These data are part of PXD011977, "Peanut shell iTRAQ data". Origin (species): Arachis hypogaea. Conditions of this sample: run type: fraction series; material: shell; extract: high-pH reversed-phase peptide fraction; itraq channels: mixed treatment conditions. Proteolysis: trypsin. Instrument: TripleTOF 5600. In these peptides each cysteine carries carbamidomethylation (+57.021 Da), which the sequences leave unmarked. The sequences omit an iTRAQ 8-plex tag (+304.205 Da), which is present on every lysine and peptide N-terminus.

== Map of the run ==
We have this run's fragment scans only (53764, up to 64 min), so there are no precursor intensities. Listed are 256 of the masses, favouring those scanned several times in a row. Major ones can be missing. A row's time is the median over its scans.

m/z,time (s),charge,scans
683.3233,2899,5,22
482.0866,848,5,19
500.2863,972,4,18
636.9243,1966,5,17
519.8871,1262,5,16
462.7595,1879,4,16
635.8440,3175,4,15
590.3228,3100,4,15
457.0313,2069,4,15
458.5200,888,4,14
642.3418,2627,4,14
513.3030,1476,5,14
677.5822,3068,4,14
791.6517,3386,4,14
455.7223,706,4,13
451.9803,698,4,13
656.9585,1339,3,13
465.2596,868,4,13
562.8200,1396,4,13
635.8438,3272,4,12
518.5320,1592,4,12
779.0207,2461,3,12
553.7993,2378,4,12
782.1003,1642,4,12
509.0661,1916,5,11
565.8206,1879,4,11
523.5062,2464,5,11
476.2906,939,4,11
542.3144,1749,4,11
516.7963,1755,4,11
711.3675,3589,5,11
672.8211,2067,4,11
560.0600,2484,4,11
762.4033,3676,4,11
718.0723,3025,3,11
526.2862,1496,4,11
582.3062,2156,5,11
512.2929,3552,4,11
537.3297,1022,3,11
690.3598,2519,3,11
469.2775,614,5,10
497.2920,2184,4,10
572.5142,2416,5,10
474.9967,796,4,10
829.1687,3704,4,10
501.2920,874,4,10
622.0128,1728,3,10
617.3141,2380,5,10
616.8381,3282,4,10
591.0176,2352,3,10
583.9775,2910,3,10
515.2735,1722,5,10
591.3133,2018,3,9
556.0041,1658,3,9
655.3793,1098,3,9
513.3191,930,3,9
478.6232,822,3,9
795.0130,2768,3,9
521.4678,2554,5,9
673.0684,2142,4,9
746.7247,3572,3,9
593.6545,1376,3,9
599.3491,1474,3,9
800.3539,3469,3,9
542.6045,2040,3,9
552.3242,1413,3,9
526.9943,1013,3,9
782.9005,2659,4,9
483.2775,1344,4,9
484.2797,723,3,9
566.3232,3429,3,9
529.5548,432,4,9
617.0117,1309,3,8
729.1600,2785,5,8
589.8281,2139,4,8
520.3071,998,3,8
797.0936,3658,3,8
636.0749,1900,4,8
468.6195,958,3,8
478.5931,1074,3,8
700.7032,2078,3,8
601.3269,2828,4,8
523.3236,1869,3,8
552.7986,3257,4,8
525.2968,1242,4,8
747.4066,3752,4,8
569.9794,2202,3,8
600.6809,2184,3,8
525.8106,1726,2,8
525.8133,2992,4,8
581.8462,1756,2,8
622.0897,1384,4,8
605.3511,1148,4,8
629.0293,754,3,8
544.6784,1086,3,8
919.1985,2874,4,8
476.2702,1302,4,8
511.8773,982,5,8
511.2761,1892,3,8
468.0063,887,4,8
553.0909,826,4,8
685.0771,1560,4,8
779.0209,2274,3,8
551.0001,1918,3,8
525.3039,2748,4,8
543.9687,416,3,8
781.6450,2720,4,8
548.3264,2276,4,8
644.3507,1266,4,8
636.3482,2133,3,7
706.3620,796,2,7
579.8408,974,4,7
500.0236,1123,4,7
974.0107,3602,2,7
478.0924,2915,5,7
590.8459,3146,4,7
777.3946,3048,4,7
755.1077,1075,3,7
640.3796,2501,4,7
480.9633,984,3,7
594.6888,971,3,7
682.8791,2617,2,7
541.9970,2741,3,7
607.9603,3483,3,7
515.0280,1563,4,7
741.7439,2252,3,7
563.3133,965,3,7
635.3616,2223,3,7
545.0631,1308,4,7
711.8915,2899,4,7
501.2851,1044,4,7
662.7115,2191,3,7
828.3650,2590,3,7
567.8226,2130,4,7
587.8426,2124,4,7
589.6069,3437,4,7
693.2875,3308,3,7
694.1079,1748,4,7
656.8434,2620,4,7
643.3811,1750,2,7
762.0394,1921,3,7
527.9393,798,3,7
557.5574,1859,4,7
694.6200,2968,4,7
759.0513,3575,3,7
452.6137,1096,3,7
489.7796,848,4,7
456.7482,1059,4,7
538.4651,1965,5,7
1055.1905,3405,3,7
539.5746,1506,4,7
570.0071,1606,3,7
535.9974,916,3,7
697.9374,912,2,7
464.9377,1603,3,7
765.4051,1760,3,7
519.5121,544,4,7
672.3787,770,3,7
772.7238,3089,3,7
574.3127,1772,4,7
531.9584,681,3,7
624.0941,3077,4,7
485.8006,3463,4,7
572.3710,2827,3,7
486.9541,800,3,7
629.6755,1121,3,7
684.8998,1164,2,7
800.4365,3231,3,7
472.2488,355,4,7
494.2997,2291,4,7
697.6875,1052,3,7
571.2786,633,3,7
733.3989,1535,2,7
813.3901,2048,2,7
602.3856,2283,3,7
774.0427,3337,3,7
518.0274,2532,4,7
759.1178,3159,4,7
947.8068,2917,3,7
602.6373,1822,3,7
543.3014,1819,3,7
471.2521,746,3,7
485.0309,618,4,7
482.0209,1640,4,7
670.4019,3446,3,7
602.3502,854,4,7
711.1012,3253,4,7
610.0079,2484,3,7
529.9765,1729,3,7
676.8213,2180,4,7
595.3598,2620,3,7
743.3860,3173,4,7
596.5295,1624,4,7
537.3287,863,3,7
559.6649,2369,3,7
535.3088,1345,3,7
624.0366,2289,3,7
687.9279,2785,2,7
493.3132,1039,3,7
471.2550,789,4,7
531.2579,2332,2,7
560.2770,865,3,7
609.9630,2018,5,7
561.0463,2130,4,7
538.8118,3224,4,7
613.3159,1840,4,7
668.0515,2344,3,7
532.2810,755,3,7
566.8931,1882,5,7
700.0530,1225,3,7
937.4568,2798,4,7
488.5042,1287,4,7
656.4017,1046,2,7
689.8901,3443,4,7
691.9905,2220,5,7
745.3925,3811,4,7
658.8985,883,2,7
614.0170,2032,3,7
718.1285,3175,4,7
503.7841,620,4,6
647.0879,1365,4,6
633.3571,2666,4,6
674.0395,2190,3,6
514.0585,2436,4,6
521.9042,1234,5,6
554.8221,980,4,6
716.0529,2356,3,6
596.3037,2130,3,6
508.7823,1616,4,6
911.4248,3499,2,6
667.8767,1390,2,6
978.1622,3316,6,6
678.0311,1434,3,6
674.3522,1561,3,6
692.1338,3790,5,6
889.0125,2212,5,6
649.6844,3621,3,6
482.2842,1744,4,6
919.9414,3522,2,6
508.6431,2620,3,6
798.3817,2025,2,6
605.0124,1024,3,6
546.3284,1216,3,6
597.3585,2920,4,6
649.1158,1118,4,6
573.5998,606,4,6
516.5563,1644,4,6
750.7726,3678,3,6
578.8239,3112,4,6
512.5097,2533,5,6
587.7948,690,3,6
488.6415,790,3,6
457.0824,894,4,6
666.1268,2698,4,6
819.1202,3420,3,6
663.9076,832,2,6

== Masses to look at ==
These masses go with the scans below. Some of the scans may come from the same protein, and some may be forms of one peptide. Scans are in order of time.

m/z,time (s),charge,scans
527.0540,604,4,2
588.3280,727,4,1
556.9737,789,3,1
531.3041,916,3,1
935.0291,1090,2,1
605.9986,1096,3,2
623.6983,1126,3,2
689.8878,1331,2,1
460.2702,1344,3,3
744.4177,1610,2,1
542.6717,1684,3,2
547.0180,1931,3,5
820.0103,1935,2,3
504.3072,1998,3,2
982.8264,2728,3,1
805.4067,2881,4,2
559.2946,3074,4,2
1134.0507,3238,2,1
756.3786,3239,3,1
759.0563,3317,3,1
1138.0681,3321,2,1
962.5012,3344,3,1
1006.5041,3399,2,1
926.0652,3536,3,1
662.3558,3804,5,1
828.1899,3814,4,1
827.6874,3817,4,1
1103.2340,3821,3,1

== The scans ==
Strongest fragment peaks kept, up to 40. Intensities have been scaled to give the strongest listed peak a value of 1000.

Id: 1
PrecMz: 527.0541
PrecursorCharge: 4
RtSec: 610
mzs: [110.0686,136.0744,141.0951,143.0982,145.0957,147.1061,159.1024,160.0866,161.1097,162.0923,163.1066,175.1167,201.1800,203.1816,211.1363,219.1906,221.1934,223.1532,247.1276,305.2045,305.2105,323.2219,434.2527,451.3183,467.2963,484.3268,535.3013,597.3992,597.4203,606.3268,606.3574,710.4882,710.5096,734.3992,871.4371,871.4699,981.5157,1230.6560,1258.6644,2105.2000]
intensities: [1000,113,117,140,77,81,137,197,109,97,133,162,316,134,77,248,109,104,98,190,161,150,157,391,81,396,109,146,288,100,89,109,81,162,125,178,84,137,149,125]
Ion assignments: 175.1167 [y1 +R]; 484.3268 [y4 +PLV]; 597.3992 [y5 +L]; 710.4882 [y6 +I]; 434.2527 [b1 +E]; 535.3013 [b2 +T]; 734.3992 [b4 +AQ]; 871.4699 [b5 +H]; 1258.6644 [b8 +HLH]; 467.2963 [y4-NH3]; 1230.6560 [a8]; 2105.2000 [precursor]; 110.0686 [imm. H]; 305.2105 [cleaved tag]
Assignment: ETAQHHLHHILPLVR
Reliability: very strong
Runners-up: n/a

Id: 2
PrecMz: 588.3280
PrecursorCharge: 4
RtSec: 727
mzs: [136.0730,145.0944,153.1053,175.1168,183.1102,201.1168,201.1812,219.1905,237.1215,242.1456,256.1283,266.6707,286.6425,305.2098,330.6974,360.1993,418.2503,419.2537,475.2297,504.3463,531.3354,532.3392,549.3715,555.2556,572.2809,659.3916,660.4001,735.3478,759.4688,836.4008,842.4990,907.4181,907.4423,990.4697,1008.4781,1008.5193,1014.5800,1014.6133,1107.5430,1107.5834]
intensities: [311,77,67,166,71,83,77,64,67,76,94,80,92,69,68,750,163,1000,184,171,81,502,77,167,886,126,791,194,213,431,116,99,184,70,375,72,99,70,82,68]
Ion assignments: 175.1168 [y1 +R]; 532.3392 [b2 +QV]; 660.4001 [b3 +Q]; 842.4990 [b5-H2O]; 504.3463 [a2]; 305.2098 [cleaved tag]
Assignment: QVQLSESEIRQLCLVSR at M+1
Reliability: weak
Runners-up: NITQEKMAVRNQPGR [very weak]
More than one peptide fits the precursor and some of the fragments.

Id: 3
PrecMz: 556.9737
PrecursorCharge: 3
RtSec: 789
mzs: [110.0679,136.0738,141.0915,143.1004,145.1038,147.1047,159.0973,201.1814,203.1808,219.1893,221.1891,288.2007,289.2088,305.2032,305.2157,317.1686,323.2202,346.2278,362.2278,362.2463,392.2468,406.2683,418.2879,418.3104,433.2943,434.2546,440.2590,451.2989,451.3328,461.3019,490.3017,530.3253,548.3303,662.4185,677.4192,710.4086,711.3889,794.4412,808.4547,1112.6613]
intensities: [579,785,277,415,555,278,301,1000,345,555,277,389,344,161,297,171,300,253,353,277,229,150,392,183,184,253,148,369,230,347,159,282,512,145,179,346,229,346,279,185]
Ion assignments: 710.4086 [y4]; 362.2278 [b1 +G]; 461.3019 [b2 +V]; 548.3303 [b3 +S]; 711.3889 [b4 +Y]; 530.3253 [b3-H2O]; 794.4412 [b5-H2O]; 136.0738 [imm. Y]
Assignment: GVSYTFGSDK
Reliability: very strong
Runners-up: n/a

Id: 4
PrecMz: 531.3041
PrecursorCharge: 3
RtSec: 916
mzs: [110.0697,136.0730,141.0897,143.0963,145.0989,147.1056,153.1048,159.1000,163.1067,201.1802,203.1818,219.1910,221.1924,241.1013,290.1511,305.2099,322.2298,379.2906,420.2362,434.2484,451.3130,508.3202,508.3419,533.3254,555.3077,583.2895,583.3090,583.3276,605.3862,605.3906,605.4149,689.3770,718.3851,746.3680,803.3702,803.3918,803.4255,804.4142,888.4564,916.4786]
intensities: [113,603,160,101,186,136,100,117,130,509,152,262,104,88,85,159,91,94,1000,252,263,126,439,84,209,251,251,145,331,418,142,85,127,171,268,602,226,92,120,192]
Ion assignments: 451.3130 [y1 +K]; 508.3419 [y2 +G]; 605.3906 [y3 +P]; 420.2362 [b1 +D]; 583.3090 [b2 +Y]; 746.3680 [b3 +Y]; 803.3918 [b4 +G]; 916.4786 [b5 +L]; 555.3077 [a2]; 718.3851 [a3]; 136.0730 [imm. Y]
Assignment: DYYGLAPGK
Reliability: very strong
Runners-up: n/a

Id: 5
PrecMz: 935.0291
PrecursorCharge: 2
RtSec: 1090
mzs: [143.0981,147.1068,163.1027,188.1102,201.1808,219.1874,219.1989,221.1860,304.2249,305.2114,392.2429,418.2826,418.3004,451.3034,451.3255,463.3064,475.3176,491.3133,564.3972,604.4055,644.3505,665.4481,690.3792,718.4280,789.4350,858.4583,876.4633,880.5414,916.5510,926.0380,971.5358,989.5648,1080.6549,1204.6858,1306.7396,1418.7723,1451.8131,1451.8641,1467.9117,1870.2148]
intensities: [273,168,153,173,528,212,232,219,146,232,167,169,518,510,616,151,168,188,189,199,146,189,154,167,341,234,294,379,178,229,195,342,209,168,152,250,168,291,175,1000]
Ion assignments: 451.3255 [y1 +K]; 564.3972 [y2 +I]; 665.4481 [y3 +T]; 880.5414 [y5 +SQ]; 1080.6549 [y7 +SI]; 1451.8131 [y11]; 418.3004 [b1 +L]; 475.3176 [b2 +G]; 789.4350 [b5 +NEA]; 876.4633 [b6 +S]; 989.5648 [b7 +I]; 1418.7723 [b11]; 858.4583 [b6-H2O]; 971.5358 [b7-H2O]; 926.0380 [precursor-H2O 2+]; 305.2114 [cleaved tag]
Assignment: LGNEASISQTIK
Reliability: very strong
Runners-up: n/a

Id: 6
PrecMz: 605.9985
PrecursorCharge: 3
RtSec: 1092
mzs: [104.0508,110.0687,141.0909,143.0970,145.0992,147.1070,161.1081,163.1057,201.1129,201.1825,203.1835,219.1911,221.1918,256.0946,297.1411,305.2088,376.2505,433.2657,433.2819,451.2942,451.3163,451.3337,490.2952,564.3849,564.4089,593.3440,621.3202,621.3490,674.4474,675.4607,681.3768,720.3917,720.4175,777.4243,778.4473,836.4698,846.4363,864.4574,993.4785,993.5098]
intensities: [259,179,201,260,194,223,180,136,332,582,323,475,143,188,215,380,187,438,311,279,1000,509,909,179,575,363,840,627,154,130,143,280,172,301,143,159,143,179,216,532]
Ion assignments: 451.3163 [y1 +K]; 564.4089 [y2 +L]; 433.2657 [b1 +Q]; 490.2952 [b2 +G]; 720.3917 [b4 +MV]; 777.4243 [b5 +G]; 864.4574 [b6 +S]; 993.5098 [b7 +E]; 674.4474 [y3-H2O]; 846.4363 [b6-H2O]; 593.3440 [a3]; 104.0508 [imm. M]
Assignment: QGMVGSEMQLK
Reliability: very strong
Runners-up: n/a

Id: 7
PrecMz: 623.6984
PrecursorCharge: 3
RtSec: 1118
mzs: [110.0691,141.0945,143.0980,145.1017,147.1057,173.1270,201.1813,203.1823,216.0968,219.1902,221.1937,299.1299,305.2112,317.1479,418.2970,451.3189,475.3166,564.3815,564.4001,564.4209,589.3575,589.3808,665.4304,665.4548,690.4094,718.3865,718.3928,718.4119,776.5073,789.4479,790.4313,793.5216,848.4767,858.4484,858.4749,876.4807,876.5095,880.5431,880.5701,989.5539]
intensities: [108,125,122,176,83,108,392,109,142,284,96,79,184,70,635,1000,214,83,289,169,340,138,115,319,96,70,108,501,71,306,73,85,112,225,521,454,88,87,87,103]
The same neutral mass as scan 5, at another charge and at about the same time. Recurring here: scan 5's b2, b5, b6, b7, y1, y2, y3 and y5.
Ion assignments: 451.3189 [y1 +K]; 564.4001 [y2 +I]; 665.4548 [y3 +T]; 793.5216 [y4 +Q]; 880.5431 [y5 +S]; 418.2970 [b1 +L]; 475.3166 [b2 +G]; 589.3575 [b3 +N]; 718.4119 [b4 +E]; 789.4479 [b5 +A]; 876.4807 [b6 +S]; 989.5539 [b7 +I]; 858.4749 [b6-H2O]; 690.4094 [a4]; 848.4767 [a6]; 216.0968 [int(SQ)]; 317.1479 [int(SQT)]; 305.2112 [cleaved tag]
Assignment: LGNEASISQTIK
Reliability: very strong
Runners-up: n/a

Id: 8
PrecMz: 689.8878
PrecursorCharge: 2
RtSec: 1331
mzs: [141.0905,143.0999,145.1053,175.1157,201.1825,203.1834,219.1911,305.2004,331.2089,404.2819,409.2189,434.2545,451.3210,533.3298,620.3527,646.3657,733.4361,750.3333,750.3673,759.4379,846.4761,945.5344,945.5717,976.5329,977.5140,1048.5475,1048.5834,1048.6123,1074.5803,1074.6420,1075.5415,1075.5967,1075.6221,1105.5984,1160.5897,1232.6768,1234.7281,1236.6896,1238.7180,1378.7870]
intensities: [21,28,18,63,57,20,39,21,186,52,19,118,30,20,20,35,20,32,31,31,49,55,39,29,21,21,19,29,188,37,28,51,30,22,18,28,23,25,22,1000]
Ion assignments: 175.1157 [y1 +R]; 331.2089 [y3 +GV]; 759.4379 [y7]; 846.4761 [y8 +S]; 945.5344 [y9 +V]; 434.2545 [b1 +E]; 533.3298 [b2 +V]; 620.3527 [b3 +S]; 733.4361 [b4 +I]; 1048.5834 [b7 +SLD]; 1105.5984 [b8 +G]; 1378.7870 [precursor]
Assignment: EVSISLDGVR
Reliability: very strong
Runners-up: n/a

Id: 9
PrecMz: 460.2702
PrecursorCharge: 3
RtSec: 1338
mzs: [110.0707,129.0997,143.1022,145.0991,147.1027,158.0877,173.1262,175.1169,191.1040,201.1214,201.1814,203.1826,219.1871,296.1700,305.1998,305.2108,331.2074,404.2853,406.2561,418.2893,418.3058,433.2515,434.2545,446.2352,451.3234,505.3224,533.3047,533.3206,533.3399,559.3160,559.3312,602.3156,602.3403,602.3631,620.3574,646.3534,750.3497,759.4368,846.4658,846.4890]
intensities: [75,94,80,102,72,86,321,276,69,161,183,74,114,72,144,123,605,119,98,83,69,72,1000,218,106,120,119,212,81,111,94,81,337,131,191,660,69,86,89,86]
Same neutral mass as scan 8, at another charge and at about the same time. The peaks in common include scan 8's b1, b2, b3, y1, y3, y7 and y8.
Ion assignments: 175.1169 [y1 +R]; 331.2074 [y3 +GV]; 446.2352 [y4 +D]; 559.3160 [y5 +L]; 646.3534 [y6 +S]; 759.4368 [y7 +I]; 846.4658 [y8 +S]; 434.2545 [b1 +E]; 533.3206 [b2 +V]; 620.3574 [b3 +S]; 602.3403 [b3-H2O]; 406.2561 [a1]; 505.3224 [a2]; 173.1262 [int(SI-CO)]; 201.1214 [int(SI)]; 305.2108 [cleaved tag]
Assignment: EVSISLDGVR
Reliability: very strong
Runners-up: n/a

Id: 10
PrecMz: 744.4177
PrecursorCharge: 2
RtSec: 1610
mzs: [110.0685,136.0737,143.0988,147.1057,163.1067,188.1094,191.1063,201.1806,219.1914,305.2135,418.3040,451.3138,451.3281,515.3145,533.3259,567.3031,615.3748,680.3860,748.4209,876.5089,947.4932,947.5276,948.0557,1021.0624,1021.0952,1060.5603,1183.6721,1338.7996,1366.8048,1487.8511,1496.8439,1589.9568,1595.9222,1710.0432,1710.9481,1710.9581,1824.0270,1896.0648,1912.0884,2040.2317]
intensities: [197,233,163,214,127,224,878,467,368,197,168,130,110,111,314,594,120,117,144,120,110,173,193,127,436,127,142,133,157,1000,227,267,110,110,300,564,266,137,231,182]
Ion assignments: 451.3138 [y1 +K]; 418.3040 [b1 +L]; 533.3259 [b2 +D]; 680.3860 [b3 +F]; 515.3145 [b2-H2O]; 305.2135 [cleaved tag]
Assignment: LDFPEMK
Reliability: strong
Runners-up: n/a

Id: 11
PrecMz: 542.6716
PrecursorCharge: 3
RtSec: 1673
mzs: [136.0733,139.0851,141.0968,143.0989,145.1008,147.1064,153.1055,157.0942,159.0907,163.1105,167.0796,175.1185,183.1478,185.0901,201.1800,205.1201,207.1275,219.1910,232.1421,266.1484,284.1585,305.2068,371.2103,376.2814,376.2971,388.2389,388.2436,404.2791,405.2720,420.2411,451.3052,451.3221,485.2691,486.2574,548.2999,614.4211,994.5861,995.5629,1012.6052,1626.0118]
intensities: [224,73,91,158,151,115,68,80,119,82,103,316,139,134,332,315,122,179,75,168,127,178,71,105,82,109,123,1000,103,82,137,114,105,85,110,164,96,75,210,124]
Ion assignments: 175.1185 [y1 +R]; 388.2436 [y3 +GR]; 1012.6052 [y9]; 404.2791 [b1 +V]; 614.4211 [b3 +PI]; 371.2103 [y3-NH3]; 994.5861 [y9-H2O]; 995.5629 [y9-NH3]; 376.2814 [a1]; 1626.0118 [precursor]
Assignment: VPIPSVILN(deam)GRR
Reliability: very weak
Runners-up: VPIPSVILNGRR at M+1 [very weak]
A deamidated peptide is hard to tell from a heavier isotope of the unmodified one.

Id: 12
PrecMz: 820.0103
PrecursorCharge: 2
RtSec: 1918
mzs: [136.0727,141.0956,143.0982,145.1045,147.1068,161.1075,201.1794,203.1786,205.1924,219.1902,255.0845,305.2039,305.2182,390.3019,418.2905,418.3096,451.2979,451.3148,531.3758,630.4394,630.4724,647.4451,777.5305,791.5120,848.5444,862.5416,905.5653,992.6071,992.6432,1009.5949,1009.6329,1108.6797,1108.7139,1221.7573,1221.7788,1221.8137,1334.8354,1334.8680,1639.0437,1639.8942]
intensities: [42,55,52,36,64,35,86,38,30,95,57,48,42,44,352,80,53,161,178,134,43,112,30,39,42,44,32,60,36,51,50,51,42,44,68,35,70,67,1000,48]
Ion assignments: 451.3148 [y1 +K]; 647.4451 [y3 +PV]; 862.5416 [y6 +AGS]; 1009.5949 [y7 +F]; 1108.6797 [y8 +V]; 1221.7573 [y9 +I]; 418.2905 [b1 +I]; 531.3758 [b2 +I]; 630.4394 [b3 +V]; 777.5305 [b4 +F]; 848.5444 [b5 +A]; 905.5653 [b6 +G]; 992.6071 [b7 +S]; 390.3019 [a1]; 1639.0437 [precursor]
Assignment: IIVFAGSPVK
Reliability: very strong
Runners-up: n/a

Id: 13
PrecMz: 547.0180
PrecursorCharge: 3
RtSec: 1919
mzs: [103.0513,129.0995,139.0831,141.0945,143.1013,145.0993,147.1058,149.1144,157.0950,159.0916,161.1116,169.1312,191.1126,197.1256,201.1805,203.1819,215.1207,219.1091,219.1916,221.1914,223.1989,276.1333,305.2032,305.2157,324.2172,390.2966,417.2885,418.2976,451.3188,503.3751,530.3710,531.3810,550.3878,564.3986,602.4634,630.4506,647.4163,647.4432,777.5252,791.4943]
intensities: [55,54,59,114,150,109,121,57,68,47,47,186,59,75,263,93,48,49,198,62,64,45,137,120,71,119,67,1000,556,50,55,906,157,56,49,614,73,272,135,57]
Same neutral mass as scan 12, at another charge and at about the same time. Recurring here: that scan's b1, b2, b3, b4, y1 and y3.
Ion assignments: 451.3188 [y1 +K]; 550.3878 [y2 +V]; 647.4432 [y3 +P]; 791.4943 [y5 +GS]; 418.2976 [b1 +I]; 531.3810 [b2 +I]; 630.4506 [b3 +V]; 777.5252 [b4 +F]; 276.1333 [int(FAG)]; 305.2157 [cleaved tag]
Assignment: IIVFAGSPVK
Reliability: very strong
Runners-up: n/a

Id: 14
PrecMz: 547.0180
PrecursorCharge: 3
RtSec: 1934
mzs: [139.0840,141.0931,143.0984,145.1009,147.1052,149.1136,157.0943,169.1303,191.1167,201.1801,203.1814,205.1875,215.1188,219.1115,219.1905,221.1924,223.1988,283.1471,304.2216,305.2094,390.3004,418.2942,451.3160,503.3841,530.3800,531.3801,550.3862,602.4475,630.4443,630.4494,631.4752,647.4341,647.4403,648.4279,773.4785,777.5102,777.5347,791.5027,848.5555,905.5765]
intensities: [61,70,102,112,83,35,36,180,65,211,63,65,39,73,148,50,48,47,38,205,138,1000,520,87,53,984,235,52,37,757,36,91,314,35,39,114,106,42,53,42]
The same precursor as scan 13 and at about the same time. The peaks in common include scan 13's b1, b2, b3, b4, y1, y2 and y3.
Ion assignments: 451.3160 [y1 +K]; 550.3862 [y2 +V]; 647.4403 [y3 +P]; 418.2942 [b1 +I]; 531.3801 [b2 +I]; 630.4494 [b3 +V]; 777.5102 [b4 +F]; 848.5555 [b5 +A]; 905.5765 [b6 +G]; 773.4785 [y5-H2O]; 390.3004 [a1]; 503.3841 [a2]; 191.1167 [int(FA-CO)]; 219.1115 [int(FA)]
Assignment: IIVFAGSPVK
Reliability: very strong
Runners-up: n/a

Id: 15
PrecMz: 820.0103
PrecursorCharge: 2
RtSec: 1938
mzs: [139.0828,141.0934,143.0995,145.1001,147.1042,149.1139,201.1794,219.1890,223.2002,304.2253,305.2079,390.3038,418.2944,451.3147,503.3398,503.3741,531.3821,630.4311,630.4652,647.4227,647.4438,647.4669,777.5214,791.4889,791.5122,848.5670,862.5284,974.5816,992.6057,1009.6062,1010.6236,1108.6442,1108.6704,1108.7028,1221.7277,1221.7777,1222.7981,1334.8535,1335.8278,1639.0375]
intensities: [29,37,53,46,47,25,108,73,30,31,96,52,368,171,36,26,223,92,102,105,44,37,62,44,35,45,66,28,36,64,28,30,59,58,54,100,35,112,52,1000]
The same precursor as scan 12 and at about the same time. Recurring here: that scan's b2, b4, b7, y1, y3, y6, y7 and y8.
Ion assignments: 451.3147 [y1 +K]; 647.4438 [y3 +PV]; 791.4889 [y5 +GS]; 862.5284 [y6 +A]; 1009.6062 [y7 +F]; 1108.6704 [y8 +V]; 1221.7277 [y9 +I]; 418.2944 [b1 +I]; 531.3821 [b2 +I]; 777.5214 [b4 +VF]; 848.5670 [b5 +A]; 992.6057 [b7 +GS]; 974.5816 [b7-H2O]; 390.3038 [a1]; 1639.0375 [precursor]
Assignment: IIVFAGSPVK
Reliability: very strong
Runners-up: n/a

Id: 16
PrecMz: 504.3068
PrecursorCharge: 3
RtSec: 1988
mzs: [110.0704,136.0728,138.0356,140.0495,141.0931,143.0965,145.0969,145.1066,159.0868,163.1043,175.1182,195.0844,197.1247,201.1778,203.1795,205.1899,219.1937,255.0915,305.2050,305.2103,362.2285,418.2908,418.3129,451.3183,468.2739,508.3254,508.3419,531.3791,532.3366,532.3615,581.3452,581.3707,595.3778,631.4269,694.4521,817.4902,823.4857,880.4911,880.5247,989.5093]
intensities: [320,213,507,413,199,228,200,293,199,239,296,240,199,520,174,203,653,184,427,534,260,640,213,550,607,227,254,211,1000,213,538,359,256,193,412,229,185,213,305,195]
Ion assignments: 175.1182 [y1 +R]; 468.2739 [y4 +GHV]; 581.3452 [y5 +L]; 823.4857 [y7 +EL]; 880.4911 [y8 +G]; 418.2908 [b1 +I]; 532.3366 [b2 +N]; 110.0704 [imm. H]; 305.2103 [cleaved tag]
Assignment: INVGELLGHVR
Reliability: very strong
Runners-up: n/a

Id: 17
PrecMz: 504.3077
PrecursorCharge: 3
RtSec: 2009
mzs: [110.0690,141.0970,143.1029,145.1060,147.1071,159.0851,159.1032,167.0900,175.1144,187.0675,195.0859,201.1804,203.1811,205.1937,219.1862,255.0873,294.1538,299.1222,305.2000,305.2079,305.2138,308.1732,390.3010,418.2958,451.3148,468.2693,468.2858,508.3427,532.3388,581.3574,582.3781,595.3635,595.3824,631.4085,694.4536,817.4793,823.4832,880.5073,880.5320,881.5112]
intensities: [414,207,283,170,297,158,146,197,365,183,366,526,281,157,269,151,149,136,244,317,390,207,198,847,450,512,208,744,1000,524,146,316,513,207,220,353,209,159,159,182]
Same precursor as scan 16 and at about the same time. Recurring here: that scan's b1, b2, y4, y5, y7 and y8.
Ion assignments: 468.2693 [y4]; 581.3574 [y5 +L]; 823.4832 [y7 +EL]; 880.5073 [y8 +G]; 418.2958 [b1 +I]; 532.3388 [b2 +N]; 631.4085 [b3 +V]; 817.4793 [b5 +GE]; 390.3010 [a1]; 308.1732 [int(LGH)]; 110.0690 [imm. H]; 305.2138 [cleaved tag]
Assignment: INVGELLGHVR
Reliability: very strong
Runners-up: n/a

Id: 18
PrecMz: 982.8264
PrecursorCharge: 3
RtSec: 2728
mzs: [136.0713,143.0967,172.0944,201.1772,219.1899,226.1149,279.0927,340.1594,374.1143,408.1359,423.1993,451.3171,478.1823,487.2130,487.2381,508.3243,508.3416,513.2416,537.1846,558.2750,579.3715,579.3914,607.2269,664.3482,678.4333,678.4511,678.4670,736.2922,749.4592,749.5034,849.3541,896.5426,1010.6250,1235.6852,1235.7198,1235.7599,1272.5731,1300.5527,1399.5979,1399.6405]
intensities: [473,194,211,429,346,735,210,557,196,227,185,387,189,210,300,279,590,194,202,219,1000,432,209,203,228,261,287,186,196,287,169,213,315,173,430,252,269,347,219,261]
Ion assignments: nothing assigned
Assignment: no peptide assigned

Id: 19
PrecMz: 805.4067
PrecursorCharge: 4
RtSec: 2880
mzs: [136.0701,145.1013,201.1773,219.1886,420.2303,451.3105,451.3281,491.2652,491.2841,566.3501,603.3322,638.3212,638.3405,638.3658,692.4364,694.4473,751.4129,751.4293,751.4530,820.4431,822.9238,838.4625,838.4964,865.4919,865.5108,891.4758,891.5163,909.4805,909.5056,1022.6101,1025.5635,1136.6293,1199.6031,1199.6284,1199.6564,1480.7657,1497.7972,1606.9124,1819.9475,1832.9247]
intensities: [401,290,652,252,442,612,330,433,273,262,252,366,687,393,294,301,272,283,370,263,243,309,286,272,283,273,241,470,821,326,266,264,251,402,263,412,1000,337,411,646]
Ion assignments: 694.4473 [y3 +SKR]; 1025.5635 [y6 +TDD]; 1199.6284 [y8 +SS]; 1497.7972 [y11 +GQL]; 822.9238 [y12 2+ +F]; 1832.9247 [y14 +ST]; 491.2841 [b2 +DA]; 638.3405 [b3 +F]; 751.4293 [b4 +L]; 838.4625 [b5 +S]; 909.5056 [b6 +A]; 1136.6293 [b8 +LN]; 1480.7657 [y11-NH3]; 820.4431 [b5-H2O]; 891.4758 [b6-H2O]
Assignment: DAFLSALNSYSTFGQLSSTDDSKR
Reliability: very strong
Runners-up: n/a

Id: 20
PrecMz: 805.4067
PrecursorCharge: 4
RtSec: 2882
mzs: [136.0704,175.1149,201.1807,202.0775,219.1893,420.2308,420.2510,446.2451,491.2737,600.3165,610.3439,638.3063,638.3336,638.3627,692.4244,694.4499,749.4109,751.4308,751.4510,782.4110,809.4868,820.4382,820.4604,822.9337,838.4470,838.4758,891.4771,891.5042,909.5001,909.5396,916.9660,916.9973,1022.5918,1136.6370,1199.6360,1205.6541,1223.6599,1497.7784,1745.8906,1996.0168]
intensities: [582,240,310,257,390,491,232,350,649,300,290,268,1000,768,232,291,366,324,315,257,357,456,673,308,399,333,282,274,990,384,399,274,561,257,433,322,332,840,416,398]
The same precursor as scan 19 and at about the same time. The peaks in common include scan 19's b4, b5, b6, b8, y3, y8, y11 and y12 2+.
Ion assignments: 694.4499 [y3 +SKR]; 809.4868 [y4 +D]; 1199.6360 [y8]; 600.3165 [y8 2+]; 1497.7784 [y11 +GQL]; 822.9337 [y12 2+ +F]; 1745.8906 [y13 +T]; 916.9660 [y14 2+ +S]; 1996.0168 [y15 +Y]; 491.2737 [b2 +DA]; 638.3336 [b3 +F]; 751.4308 [b4 +L]; 838.4470 [b5 +S]; 909.5001 [b6 +A]; 1022.5918 [b7 +L]; 1136.6370 [b8 +N]; 1223.6599 [b9 +S]; 820.4604 [b5-H2O]; 891.4771 [b6-H2O]; 1205.6541 [b9-H2O]; 610.3439 [a3]
Assignment: DAFLSALNSYSTFGQLSSTDDSKR
Reliability: very strong
Runners-up: n/a

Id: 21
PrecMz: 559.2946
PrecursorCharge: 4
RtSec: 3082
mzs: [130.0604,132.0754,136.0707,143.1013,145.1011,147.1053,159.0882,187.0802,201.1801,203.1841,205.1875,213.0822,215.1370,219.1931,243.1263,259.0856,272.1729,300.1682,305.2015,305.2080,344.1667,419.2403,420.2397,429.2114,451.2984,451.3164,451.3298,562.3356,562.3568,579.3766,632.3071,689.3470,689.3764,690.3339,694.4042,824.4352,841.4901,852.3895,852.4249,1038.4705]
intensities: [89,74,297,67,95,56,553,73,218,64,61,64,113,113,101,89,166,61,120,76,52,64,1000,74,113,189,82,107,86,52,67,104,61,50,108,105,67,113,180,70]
Ion assignments: 451.3164 [y1 +K]; 579.3766 [y2 +Q]; 694.4042 [y3 +D]; 420.2397 [b1 +D]; 632.3071 [b3 +PD]; 689.3470 [b4 +G]; 852.3895 [b5 +Y]; 1038.4705 [b6 +W]; 562.3568 [y2-NH3]; 824.4352 [y4-NH3]; 429.2114 [int(WIE)]
Assignment: DPDGYWIEIFDQK
Reliability: very strong
Runners-up: n/a

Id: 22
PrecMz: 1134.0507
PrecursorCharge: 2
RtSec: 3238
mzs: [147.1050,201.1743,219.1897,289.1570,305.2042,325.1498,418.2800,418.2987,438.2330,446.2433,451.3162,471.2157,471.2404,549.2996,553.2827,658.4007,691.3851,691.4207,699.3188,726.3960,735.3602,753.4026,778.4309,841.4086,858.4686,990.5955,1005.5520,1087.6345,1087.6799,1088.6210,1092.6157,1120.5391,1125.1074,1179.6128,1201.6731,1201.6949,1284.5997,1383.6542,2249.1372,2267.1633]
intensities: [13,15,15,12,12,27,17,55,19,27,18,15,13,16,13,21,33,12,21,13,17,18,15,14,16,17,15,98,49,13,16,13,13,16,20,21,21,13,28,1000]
Ion assignments: 446.2433 [y4]; 658.4007 [y6 +VL]; 858.4686 [y8 +AE]; 1005.5520 [y9 +F]; 1179.6128 [y11 +SS]; 418.2987 [b1 +L]; 691.3851 [b4 +GTD]; 778.4309 [b5 +S]; 2267.1633 [precursor]
Assignment: LGTDSYFSSFAEVLSPSR
Reliability: strong
Runners-up: n/a

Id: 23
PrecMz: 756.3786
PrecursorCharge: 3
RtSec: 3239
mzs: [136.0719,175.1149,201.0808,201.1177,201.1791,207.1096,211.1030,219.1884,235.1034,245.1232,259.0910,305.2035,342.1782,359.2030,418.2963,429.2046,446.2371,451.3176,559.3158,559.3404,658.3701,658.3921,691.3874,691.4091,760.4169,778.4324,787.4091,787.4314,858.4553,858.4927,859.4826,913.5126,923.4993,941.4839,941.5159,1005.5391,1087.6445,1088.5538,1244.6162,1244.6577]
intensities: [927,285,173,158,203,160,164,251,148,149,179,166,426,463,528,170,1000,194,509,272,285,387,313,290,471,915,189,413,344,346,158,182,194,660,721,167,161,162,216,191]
Same neutral mass as scan 22, at another charge and at about the same time. Recurring here: that scan's b1, b4, b5, y4, y6, y8 and y9.
Ion assignments: 359.2030 [y3 +PSR]; 446.2371 [y4 +S]; 559.3158 [y5 +L]; 658.3921 [y6 +V]; 787.4314 [y7 +E]; 858.4553 [y8 +A]; 1005.5391 [y9 +F]; 418.2963 [b1 +L]; 691.3874 [b4 +GTD]; 778.4324 [b5 +S]; 941.4839 [b6 +Y]; 1088.5538 [b7 +F]; 245.1232 [y2-NH3]; 342.1782 [y3-NH3]; 429.2046 [y4-NH3]; 760.4169 [b5-H2O]; 1244.6162 [b9-H2O]
Assignment: LGTDSYFSSFAEVLSPSR
Reliability: very strong
Runners-up: n/a

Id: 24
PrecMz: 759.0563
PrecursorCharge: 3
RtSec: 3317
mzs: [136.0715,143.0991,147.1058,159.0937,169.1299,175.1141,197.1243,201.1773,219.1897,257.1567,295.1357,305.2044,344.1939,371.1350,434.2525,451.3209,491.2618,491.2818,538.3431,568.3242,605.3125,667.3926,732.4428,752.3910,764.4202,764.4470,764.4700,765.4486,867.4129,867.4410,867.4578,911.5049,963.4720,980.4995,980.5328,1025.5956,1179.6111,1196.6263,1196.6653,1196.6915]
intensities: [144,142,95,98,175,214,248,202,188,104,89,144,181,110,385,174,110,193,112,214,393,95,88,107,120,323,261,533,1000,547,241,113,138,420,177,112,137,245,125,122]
Ion assignments: 568.3242 [y4]; 667.3926 [y5 +V]; 764.4470 [y6 +P]; 911.5049 [y7 +F]; 1196.6263 [y10 +GNN]; 434.2525 [b1 +E]; 491.2818 [b2 +G]; 605.3125 [b3 +N]; 752.3910 [b4 +F]; 867.4129 [b5 +D]; 980.4995 [b6 +L]; 257.1567 [y2-NH3]; 1179.6111 [y10-NH3]; 963.4720 [b6-NH3]; 344.1939 [int(FPV)]; 491.2618 [int(FPVF)]
Assignment: EGNFDLVGNNFPVFFVR
Reliability: very strong
Runners-up: n/a

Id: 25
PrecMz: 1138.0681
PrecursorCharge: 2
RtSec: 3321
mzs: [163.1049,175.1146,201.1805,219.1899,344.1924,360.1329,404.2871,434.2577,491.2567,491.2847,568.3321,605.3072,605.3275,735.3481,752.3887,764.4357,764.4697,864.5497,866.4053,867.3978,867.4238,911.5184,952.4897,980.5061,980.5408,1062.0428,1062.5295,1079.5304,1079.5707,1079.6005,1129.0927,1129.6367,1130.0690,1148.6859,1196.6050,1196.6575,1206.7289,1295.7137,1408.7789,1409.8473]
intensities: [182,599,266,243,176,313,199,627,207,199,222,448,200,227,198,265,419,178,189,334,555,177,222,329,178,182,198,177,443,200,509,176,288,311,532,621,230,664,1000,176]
The same neutral mass as scan 24, at another charge and at about the same time. The peaks in common include that scan's b3, b4, b5, b6, y4, y6, y7 and y10.
Ion assignments: 568.3321 [y4]; 764.4357 [y6 +PV]; 911.5184 [y7 +F]; 1196.6050 [y10 +GNN]; 1295.7137 [y11 +V]; 1408.7789 [y12 +L]; 434.2577 [b1 +E]; 491.2847 [b2 +G]; 605.3275 [b3 +N]; 752.3887 [b4 +F]; 867.4238 [b5 +D]; 980.5061 [b6 +L]; 1079.5707 [b7 +V]; 735.3481 [b4-NH3]; 1062.5295 [b7-NH3]; 1129.0927 [precursor-H2O 2+]
Assignment: EGNFDLVGNNFPVFFVR
Reliability: very strong
Runners-up: n/a

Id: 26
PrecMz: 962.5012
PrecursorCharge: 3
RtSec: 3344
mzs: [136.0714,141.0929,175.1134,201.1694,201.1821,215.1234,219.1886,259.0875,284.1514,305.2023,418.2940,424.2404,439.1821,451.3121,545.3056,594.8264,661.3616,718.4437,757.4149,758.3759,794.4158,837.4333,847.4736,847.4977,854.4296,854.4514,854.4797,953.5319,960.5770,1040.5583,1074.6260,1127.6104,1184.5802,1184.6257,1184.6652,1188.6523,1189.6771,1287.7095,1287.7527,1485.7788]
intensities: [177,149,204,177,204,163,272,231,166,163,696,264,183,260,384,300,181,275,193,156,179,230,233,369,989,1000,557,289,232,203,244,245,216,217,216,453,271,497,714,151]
Ion assignments: 545.3056 [y4]; 854.4296 [y7 +PPD]; 1184.5802 [y11]; 1485.7788 [y14 +STL]; 794.4158 [y22 3+]; 418.2940 [b1 +I]; 718.4437 [b4 +SVN]; 847.4736 [b5 +E]; 960.5770 [b6 +L]; 1074.6260 [b7 +N]; 1188.6523 [b8 +N]; 1287.7095 [b9 +V]; 439.1821 [int(PPDE)]
Assignment: ISVNELNNVLSTLGSSVPPDELQR
Reliability: strong
Runners-up: n/a

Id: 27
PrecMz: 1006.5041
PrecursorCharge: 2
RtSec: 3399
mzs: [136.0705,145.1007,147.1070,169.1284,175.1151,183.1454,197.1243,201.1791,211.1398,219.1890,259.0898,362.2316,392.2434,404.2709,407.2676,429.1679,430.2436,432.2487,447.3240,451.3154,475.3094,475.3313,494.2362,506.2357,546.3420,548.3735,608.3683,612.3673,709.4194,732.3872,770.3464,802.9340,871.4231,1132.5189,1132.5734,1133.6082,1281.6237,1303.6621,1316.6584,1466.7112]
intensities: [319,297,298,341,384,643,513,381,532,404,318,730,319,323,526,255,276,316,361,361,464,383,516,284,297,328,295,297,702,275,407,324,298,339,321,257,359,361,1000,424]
Ion assignments: 494.2362 [y4]; 770.3464 [y6 +FE]; 1466.7112 [y12]; 362.2316 [b1 +G]; 475.3094 [b2 +L]; 709.4194 [b4 +AY]; 447.3240 [a2]
Assignment: GLAYYTGIVFEGFDR
Reliability: strong
Runners-up: n/a

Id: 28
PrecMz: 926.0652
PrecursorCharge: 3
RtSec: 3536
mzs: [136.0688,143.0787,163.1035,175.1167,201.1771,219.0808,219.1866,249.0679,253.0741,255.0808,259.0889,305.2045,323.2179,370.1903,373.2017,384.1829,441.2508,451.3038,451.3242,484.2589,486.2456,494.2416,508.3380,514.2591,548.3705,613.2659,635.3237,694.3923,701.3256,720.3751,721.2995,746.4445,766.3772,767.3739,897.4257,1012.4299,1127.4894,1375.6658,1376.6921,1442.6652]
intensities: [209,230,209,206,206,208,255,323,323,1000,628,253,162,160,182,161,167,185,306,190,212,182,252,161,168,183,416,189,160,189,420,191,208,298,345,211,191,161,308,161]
Ion assignments: 249.0679 [y2 +DD]; 635.3237 [b3 +TND]; 766.3772 [b4 +M]; 897.4257 [b5 +M]; 1012.4299 [b6 +D]
Assignment: TNDMMDDENALLQQALAMSMDD
Reliability: weak
Runners-up: n/a

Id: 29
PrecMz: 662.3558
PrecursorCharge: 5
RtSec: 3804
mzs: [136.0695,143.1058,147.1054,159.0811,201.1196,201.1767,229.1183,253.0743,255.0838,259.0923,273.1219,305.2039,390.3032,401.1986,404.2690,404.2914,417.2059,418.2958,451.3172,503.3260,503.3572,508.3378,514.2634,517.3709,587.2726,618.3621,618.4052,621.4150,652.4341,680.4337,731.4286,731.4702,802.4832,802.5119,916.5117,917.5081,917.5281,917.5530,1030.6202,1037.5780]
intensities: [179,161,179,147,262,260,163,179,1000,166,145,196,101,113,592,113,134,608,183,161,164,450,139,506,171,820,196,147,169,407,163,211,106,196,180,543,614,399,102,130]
Ion assignments: 451.3172 [y1 +K]; 508.3378 [y2 +G]; 621.4150 [y3 +L]; 418.2958 [b1 +I]; 517.3709 [b2 +V]; 680.4337 [b3 +Y]; 1037.5780 [b6 +IED]; 390.3032 [a1]; 652.4341 [a3]
Assignment: IVYIEDMNEGLESAPSAFVGLFLGK
Reliability: strong
Runners-up: n/a

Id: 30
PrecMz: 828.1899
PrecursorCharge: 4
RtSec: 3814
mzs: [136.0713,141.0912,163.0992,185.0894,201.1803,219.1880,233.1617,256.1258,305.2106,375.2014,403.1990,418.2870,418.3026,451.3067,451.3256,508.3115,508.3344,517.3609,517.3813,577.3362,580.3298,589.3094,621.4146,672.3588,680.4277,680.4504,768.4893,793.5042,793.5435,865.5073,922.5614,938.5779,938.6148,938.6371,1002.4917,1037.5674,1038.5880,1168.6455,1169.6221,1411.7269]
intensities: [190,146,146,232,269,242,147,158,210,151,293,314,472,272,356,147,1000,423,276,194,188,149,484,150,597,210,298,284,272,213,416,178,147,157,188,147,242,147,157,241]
Ion assignments: 451.3256 [y1 +K]; 508.3344 [y2 +G]; 621.4146 [y3 +L]; 768.4893 [y4 +F]; 938.6148 [y6 +GL]; 418.3026 [b1 +I]; 517.3609 [b2 +V]; 680.4277 [b3 +Y]; 793.5042 [b4 +I]; 922.5614 [b5 +E]; 1037.5674 [b6 +D]; 1168.6455 [b7 +M]; 1411.7269 [b9 +NE]; 375.2014 [int(AFVG)]; 403.1990 [int(PSAF)]; 305.2106 [cleaved tag]
Assignment: IVYIEDMNEGLESAPSAFVGLFLGK at M+2
Reliability: moderate
Runners-up: IVYIEDMN(deam)EGLESAPSAFVGLFLGK at M+1 [very weak]
A deamidated peptide is hard to tell from a heavier isotope of the unmodified one.

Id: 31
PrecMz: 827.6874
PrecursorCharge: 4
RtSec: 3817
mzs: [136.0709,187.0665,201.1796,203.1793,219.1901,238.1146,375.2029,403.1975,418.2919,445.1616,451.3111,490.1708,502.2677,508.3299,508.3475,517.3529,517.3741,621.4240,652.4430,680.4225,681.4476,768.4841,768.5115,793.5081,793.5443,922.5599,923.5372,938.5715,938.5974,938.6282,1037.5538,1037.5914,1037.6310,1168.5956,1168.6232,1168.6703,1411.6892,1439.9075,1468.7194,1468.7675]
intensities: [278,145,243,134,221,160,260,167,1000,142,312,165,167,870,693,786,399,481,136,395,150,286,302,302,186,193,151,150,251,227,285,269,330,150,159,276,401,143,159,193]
The same neutral mass as scan 29, at another charge and at about the same time. Shared peaks include scan 29's b1, b2, b3, b6, y1, y2 and y3.
Ion assignments: 451.3111 [y1 +K]; 508.3475 [y2 +G]; 621.4240 [y3 +L]; 768.4841 [y4 +F]; 938.5974 [y6 +GL]; 418.2919 [b1 +I]; 517.3741 [b2 +V]; 680.4225 [b3 +Y]; 793.5081 [b4 +I]; 922.5599 [b5 +E]; 1037.5914 [b6 +D]; 1168.6232 [b7 +M]; 1411.6892 [b9 +NE]; 1468.7194 [b10 +G]; 652.4430 [a3]; 375.2029 [int(AFVG)]; 403.1975 [int(PSAF)]; 502.2677 [int(PSAFV)]
Assignment: IVYIEDMNEGLESAPSAFVGLFLGK
Reliability: very strong
Runners-up: n/a

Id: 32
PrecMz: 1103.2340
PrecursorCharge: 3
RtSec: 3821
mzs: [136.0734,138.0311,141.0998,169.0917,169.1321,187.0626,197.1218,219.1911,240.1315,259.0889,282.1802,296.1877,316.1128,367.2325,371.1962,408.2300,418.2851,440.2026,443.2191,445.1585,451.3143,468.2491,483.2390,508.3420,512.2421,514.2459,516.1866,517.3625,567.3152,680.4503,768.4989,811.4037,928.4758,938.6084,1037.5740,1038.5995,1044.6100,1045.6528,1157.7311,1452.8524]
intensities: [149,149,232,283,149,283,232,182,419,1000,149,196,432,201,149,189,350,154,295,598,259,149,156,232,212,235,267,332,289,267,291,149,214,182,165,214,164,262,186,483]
Same neutral mass as scan 31, at another charge and at about the same time. Recurring here: that scan's b2, b6, y1, y2, y4 and y6.
Ion assignments: 451.3143 [y1 +K]; 508.3420 [y2 +G]; 768.4989 [y4 +FL]; 938.6084 [y6 +GL]; 517.3625 [b2 +IV]; 1037.5740 [b6]; 136.0734 [imm. Y]
Assignment: IVYIEDMNEGLESAPSAFVGLFLGK
Reliability: strong
Runners-up: n/a

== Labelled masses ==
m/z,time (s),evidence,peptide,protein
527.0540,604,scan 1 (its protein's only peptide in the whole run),ETAQHHLHHILPLVR,N(6)-L-threonylcarbamoyladenine synthase (A0A445DYX2) (rests on one peptide)
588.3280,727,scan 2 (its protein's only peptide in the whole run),QVQLSESEIRQLCLVSR at M+1 (only a guess),"Serine/threonine-protein phosphatase (A0A444YKP1), if the peptide is right (rests on one peptide)"
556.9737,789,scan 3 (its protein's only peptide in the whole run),GVSYTFGSDK,Serine/threonine-protein phosphatase (A0A444YKP1) (rests on one peptide)
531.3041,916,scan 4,DYYGLAPGK,glutamine--tRNA ligase (A0A444XUY1)
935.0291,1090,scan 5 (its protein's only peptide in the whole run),LGNEASISQTIK,DUF642 domain-containing protein (A0A444Y1E4) (rests on one peptide)
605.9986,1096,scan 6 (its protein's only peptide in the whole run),QGMVGSEMQLK,BAHD acyltransferase (A0A444ZS56) (rests on one peptide)
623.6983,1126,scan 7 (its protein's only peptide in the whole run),LGNEASISQTIK,DUF642 domain-containing protein (A0A444Y1E4) (rests on one peptide)
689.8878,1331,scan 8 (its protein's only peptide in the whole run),EVSISLDGVR,N-acetyltransferase domain-containing protein (A0A445C2I9) (rests on one peptide)
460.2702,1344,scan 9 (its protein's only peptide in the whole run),EVSISLDGVR,N-acetyltransferase domain-containing protein (A0A445C2I9) (rests on one peptide)
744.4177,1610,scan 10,LDFPEMK,Lactoylglutathione lyase (A0A445AAF6)
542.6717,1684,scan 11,VPIPSVILN(deam)GRR (only a guess),"Catalase (A0A445CCX1), if the peptide is right"
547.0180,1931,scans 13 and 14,IIVFAGSPVK,26S proteasome non-ATPase regulatory subunit 4 homolog (A0A445EUE2)
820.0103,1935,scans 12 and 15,IIVFAGSPVK,26S proteasome non-ATPase regulatory subunit 4 homolog (A0A445EUE2)
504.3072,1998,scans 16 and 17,INVGELLGHVR,glutamine--tRNA ligase (A0A444XUY1)
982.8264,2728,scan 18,no label,-
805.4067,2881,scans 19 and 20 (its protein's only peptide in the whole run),DAFLSALNSYSTFGQLSSTDDSKR,chitinase (A0A445BVD0) (rests on one peptide)
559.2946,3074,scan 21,DPDGYWIEIFDQK,Lactoylglutathione lyase (A0A445AAF6)
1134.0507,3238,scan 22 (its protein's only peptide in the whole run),LGTDSYFSSFAEVLSPSR,Rhodanese domain-containing protein (A0A445EJR8) (rests on one peptide)
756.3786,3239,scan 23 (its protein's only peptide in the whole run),LGTDSYFSSFAEVLSPSR,Rhodanese domain-containing protein (A0A445EJR8) (rests on one peptide)
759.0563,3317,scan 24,EGNFDLVGNNFPVFFVR,Catalase (A0A445CCX1)
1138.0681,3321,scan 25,EGNFDLVGNNFPVFFVR,Catalase (A0A445CCX1)
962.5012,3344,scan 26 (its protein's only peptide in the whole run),ISVNELNNVLSTLGSSVPPDELQR,EF-hand domain-containing protein (A0A444ZU43) (rests on one peptide)
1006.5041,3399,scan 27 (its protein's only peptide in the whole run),GLAYYTGIVFEGFDR,histidine--tRNA ligase (A0A445CRH2) (rests on one peptide)
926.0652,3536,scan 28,TNDMMDDENALLQQALAMSMDD (uncertain),"26S proteasome non-ATPase regulatory subunit 4 homolog (A0A445EUE2), if the peptide is right"
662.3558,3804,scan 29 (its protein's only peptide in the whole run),IVYIEDMNEGLESAPSAFVGLFLGK,Enoyl reductase (ER) domain-containing protein (A0A445D9V6) (rests on one peptide)
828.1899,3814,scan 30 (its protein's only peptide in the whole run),IVYIEDMNEGLESAPSAFVGLFLGK at M+2 (uncertain),Enoyl reductase (ER) domain-containing protein (A0A445D9V6) (rests on one peptide)
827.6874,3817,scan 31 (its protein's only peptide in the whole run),IVYIEDMNEGLESAPSAFVGLFLGK,Enoyl reductase (ER) domain-containing protein (A0A445D9V6) (rests on one peptide)
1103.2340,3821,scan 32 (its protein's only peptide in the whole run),IVYIEDMNEGLESAPSAFVGLFLGK,Enoyl reductase (ER) domain-containing protein (A0A445D9V6) (rests on one peptide)

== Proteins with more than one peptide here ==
- Scans 4, 16 and 17: 2 peptides of glutamine--tRNA ligase (Ahy_B09g099860, A0A444XUY1). These scans cover residues 151-161 and 642-650 of its 794 residues.
- Scans 10 and 21: 2 peptides of Lactoylglutathione lyase (Ahy_B03g068572, A0A445AAF6). These scans cover residues 109-115 and 215-227 of its 237 residues.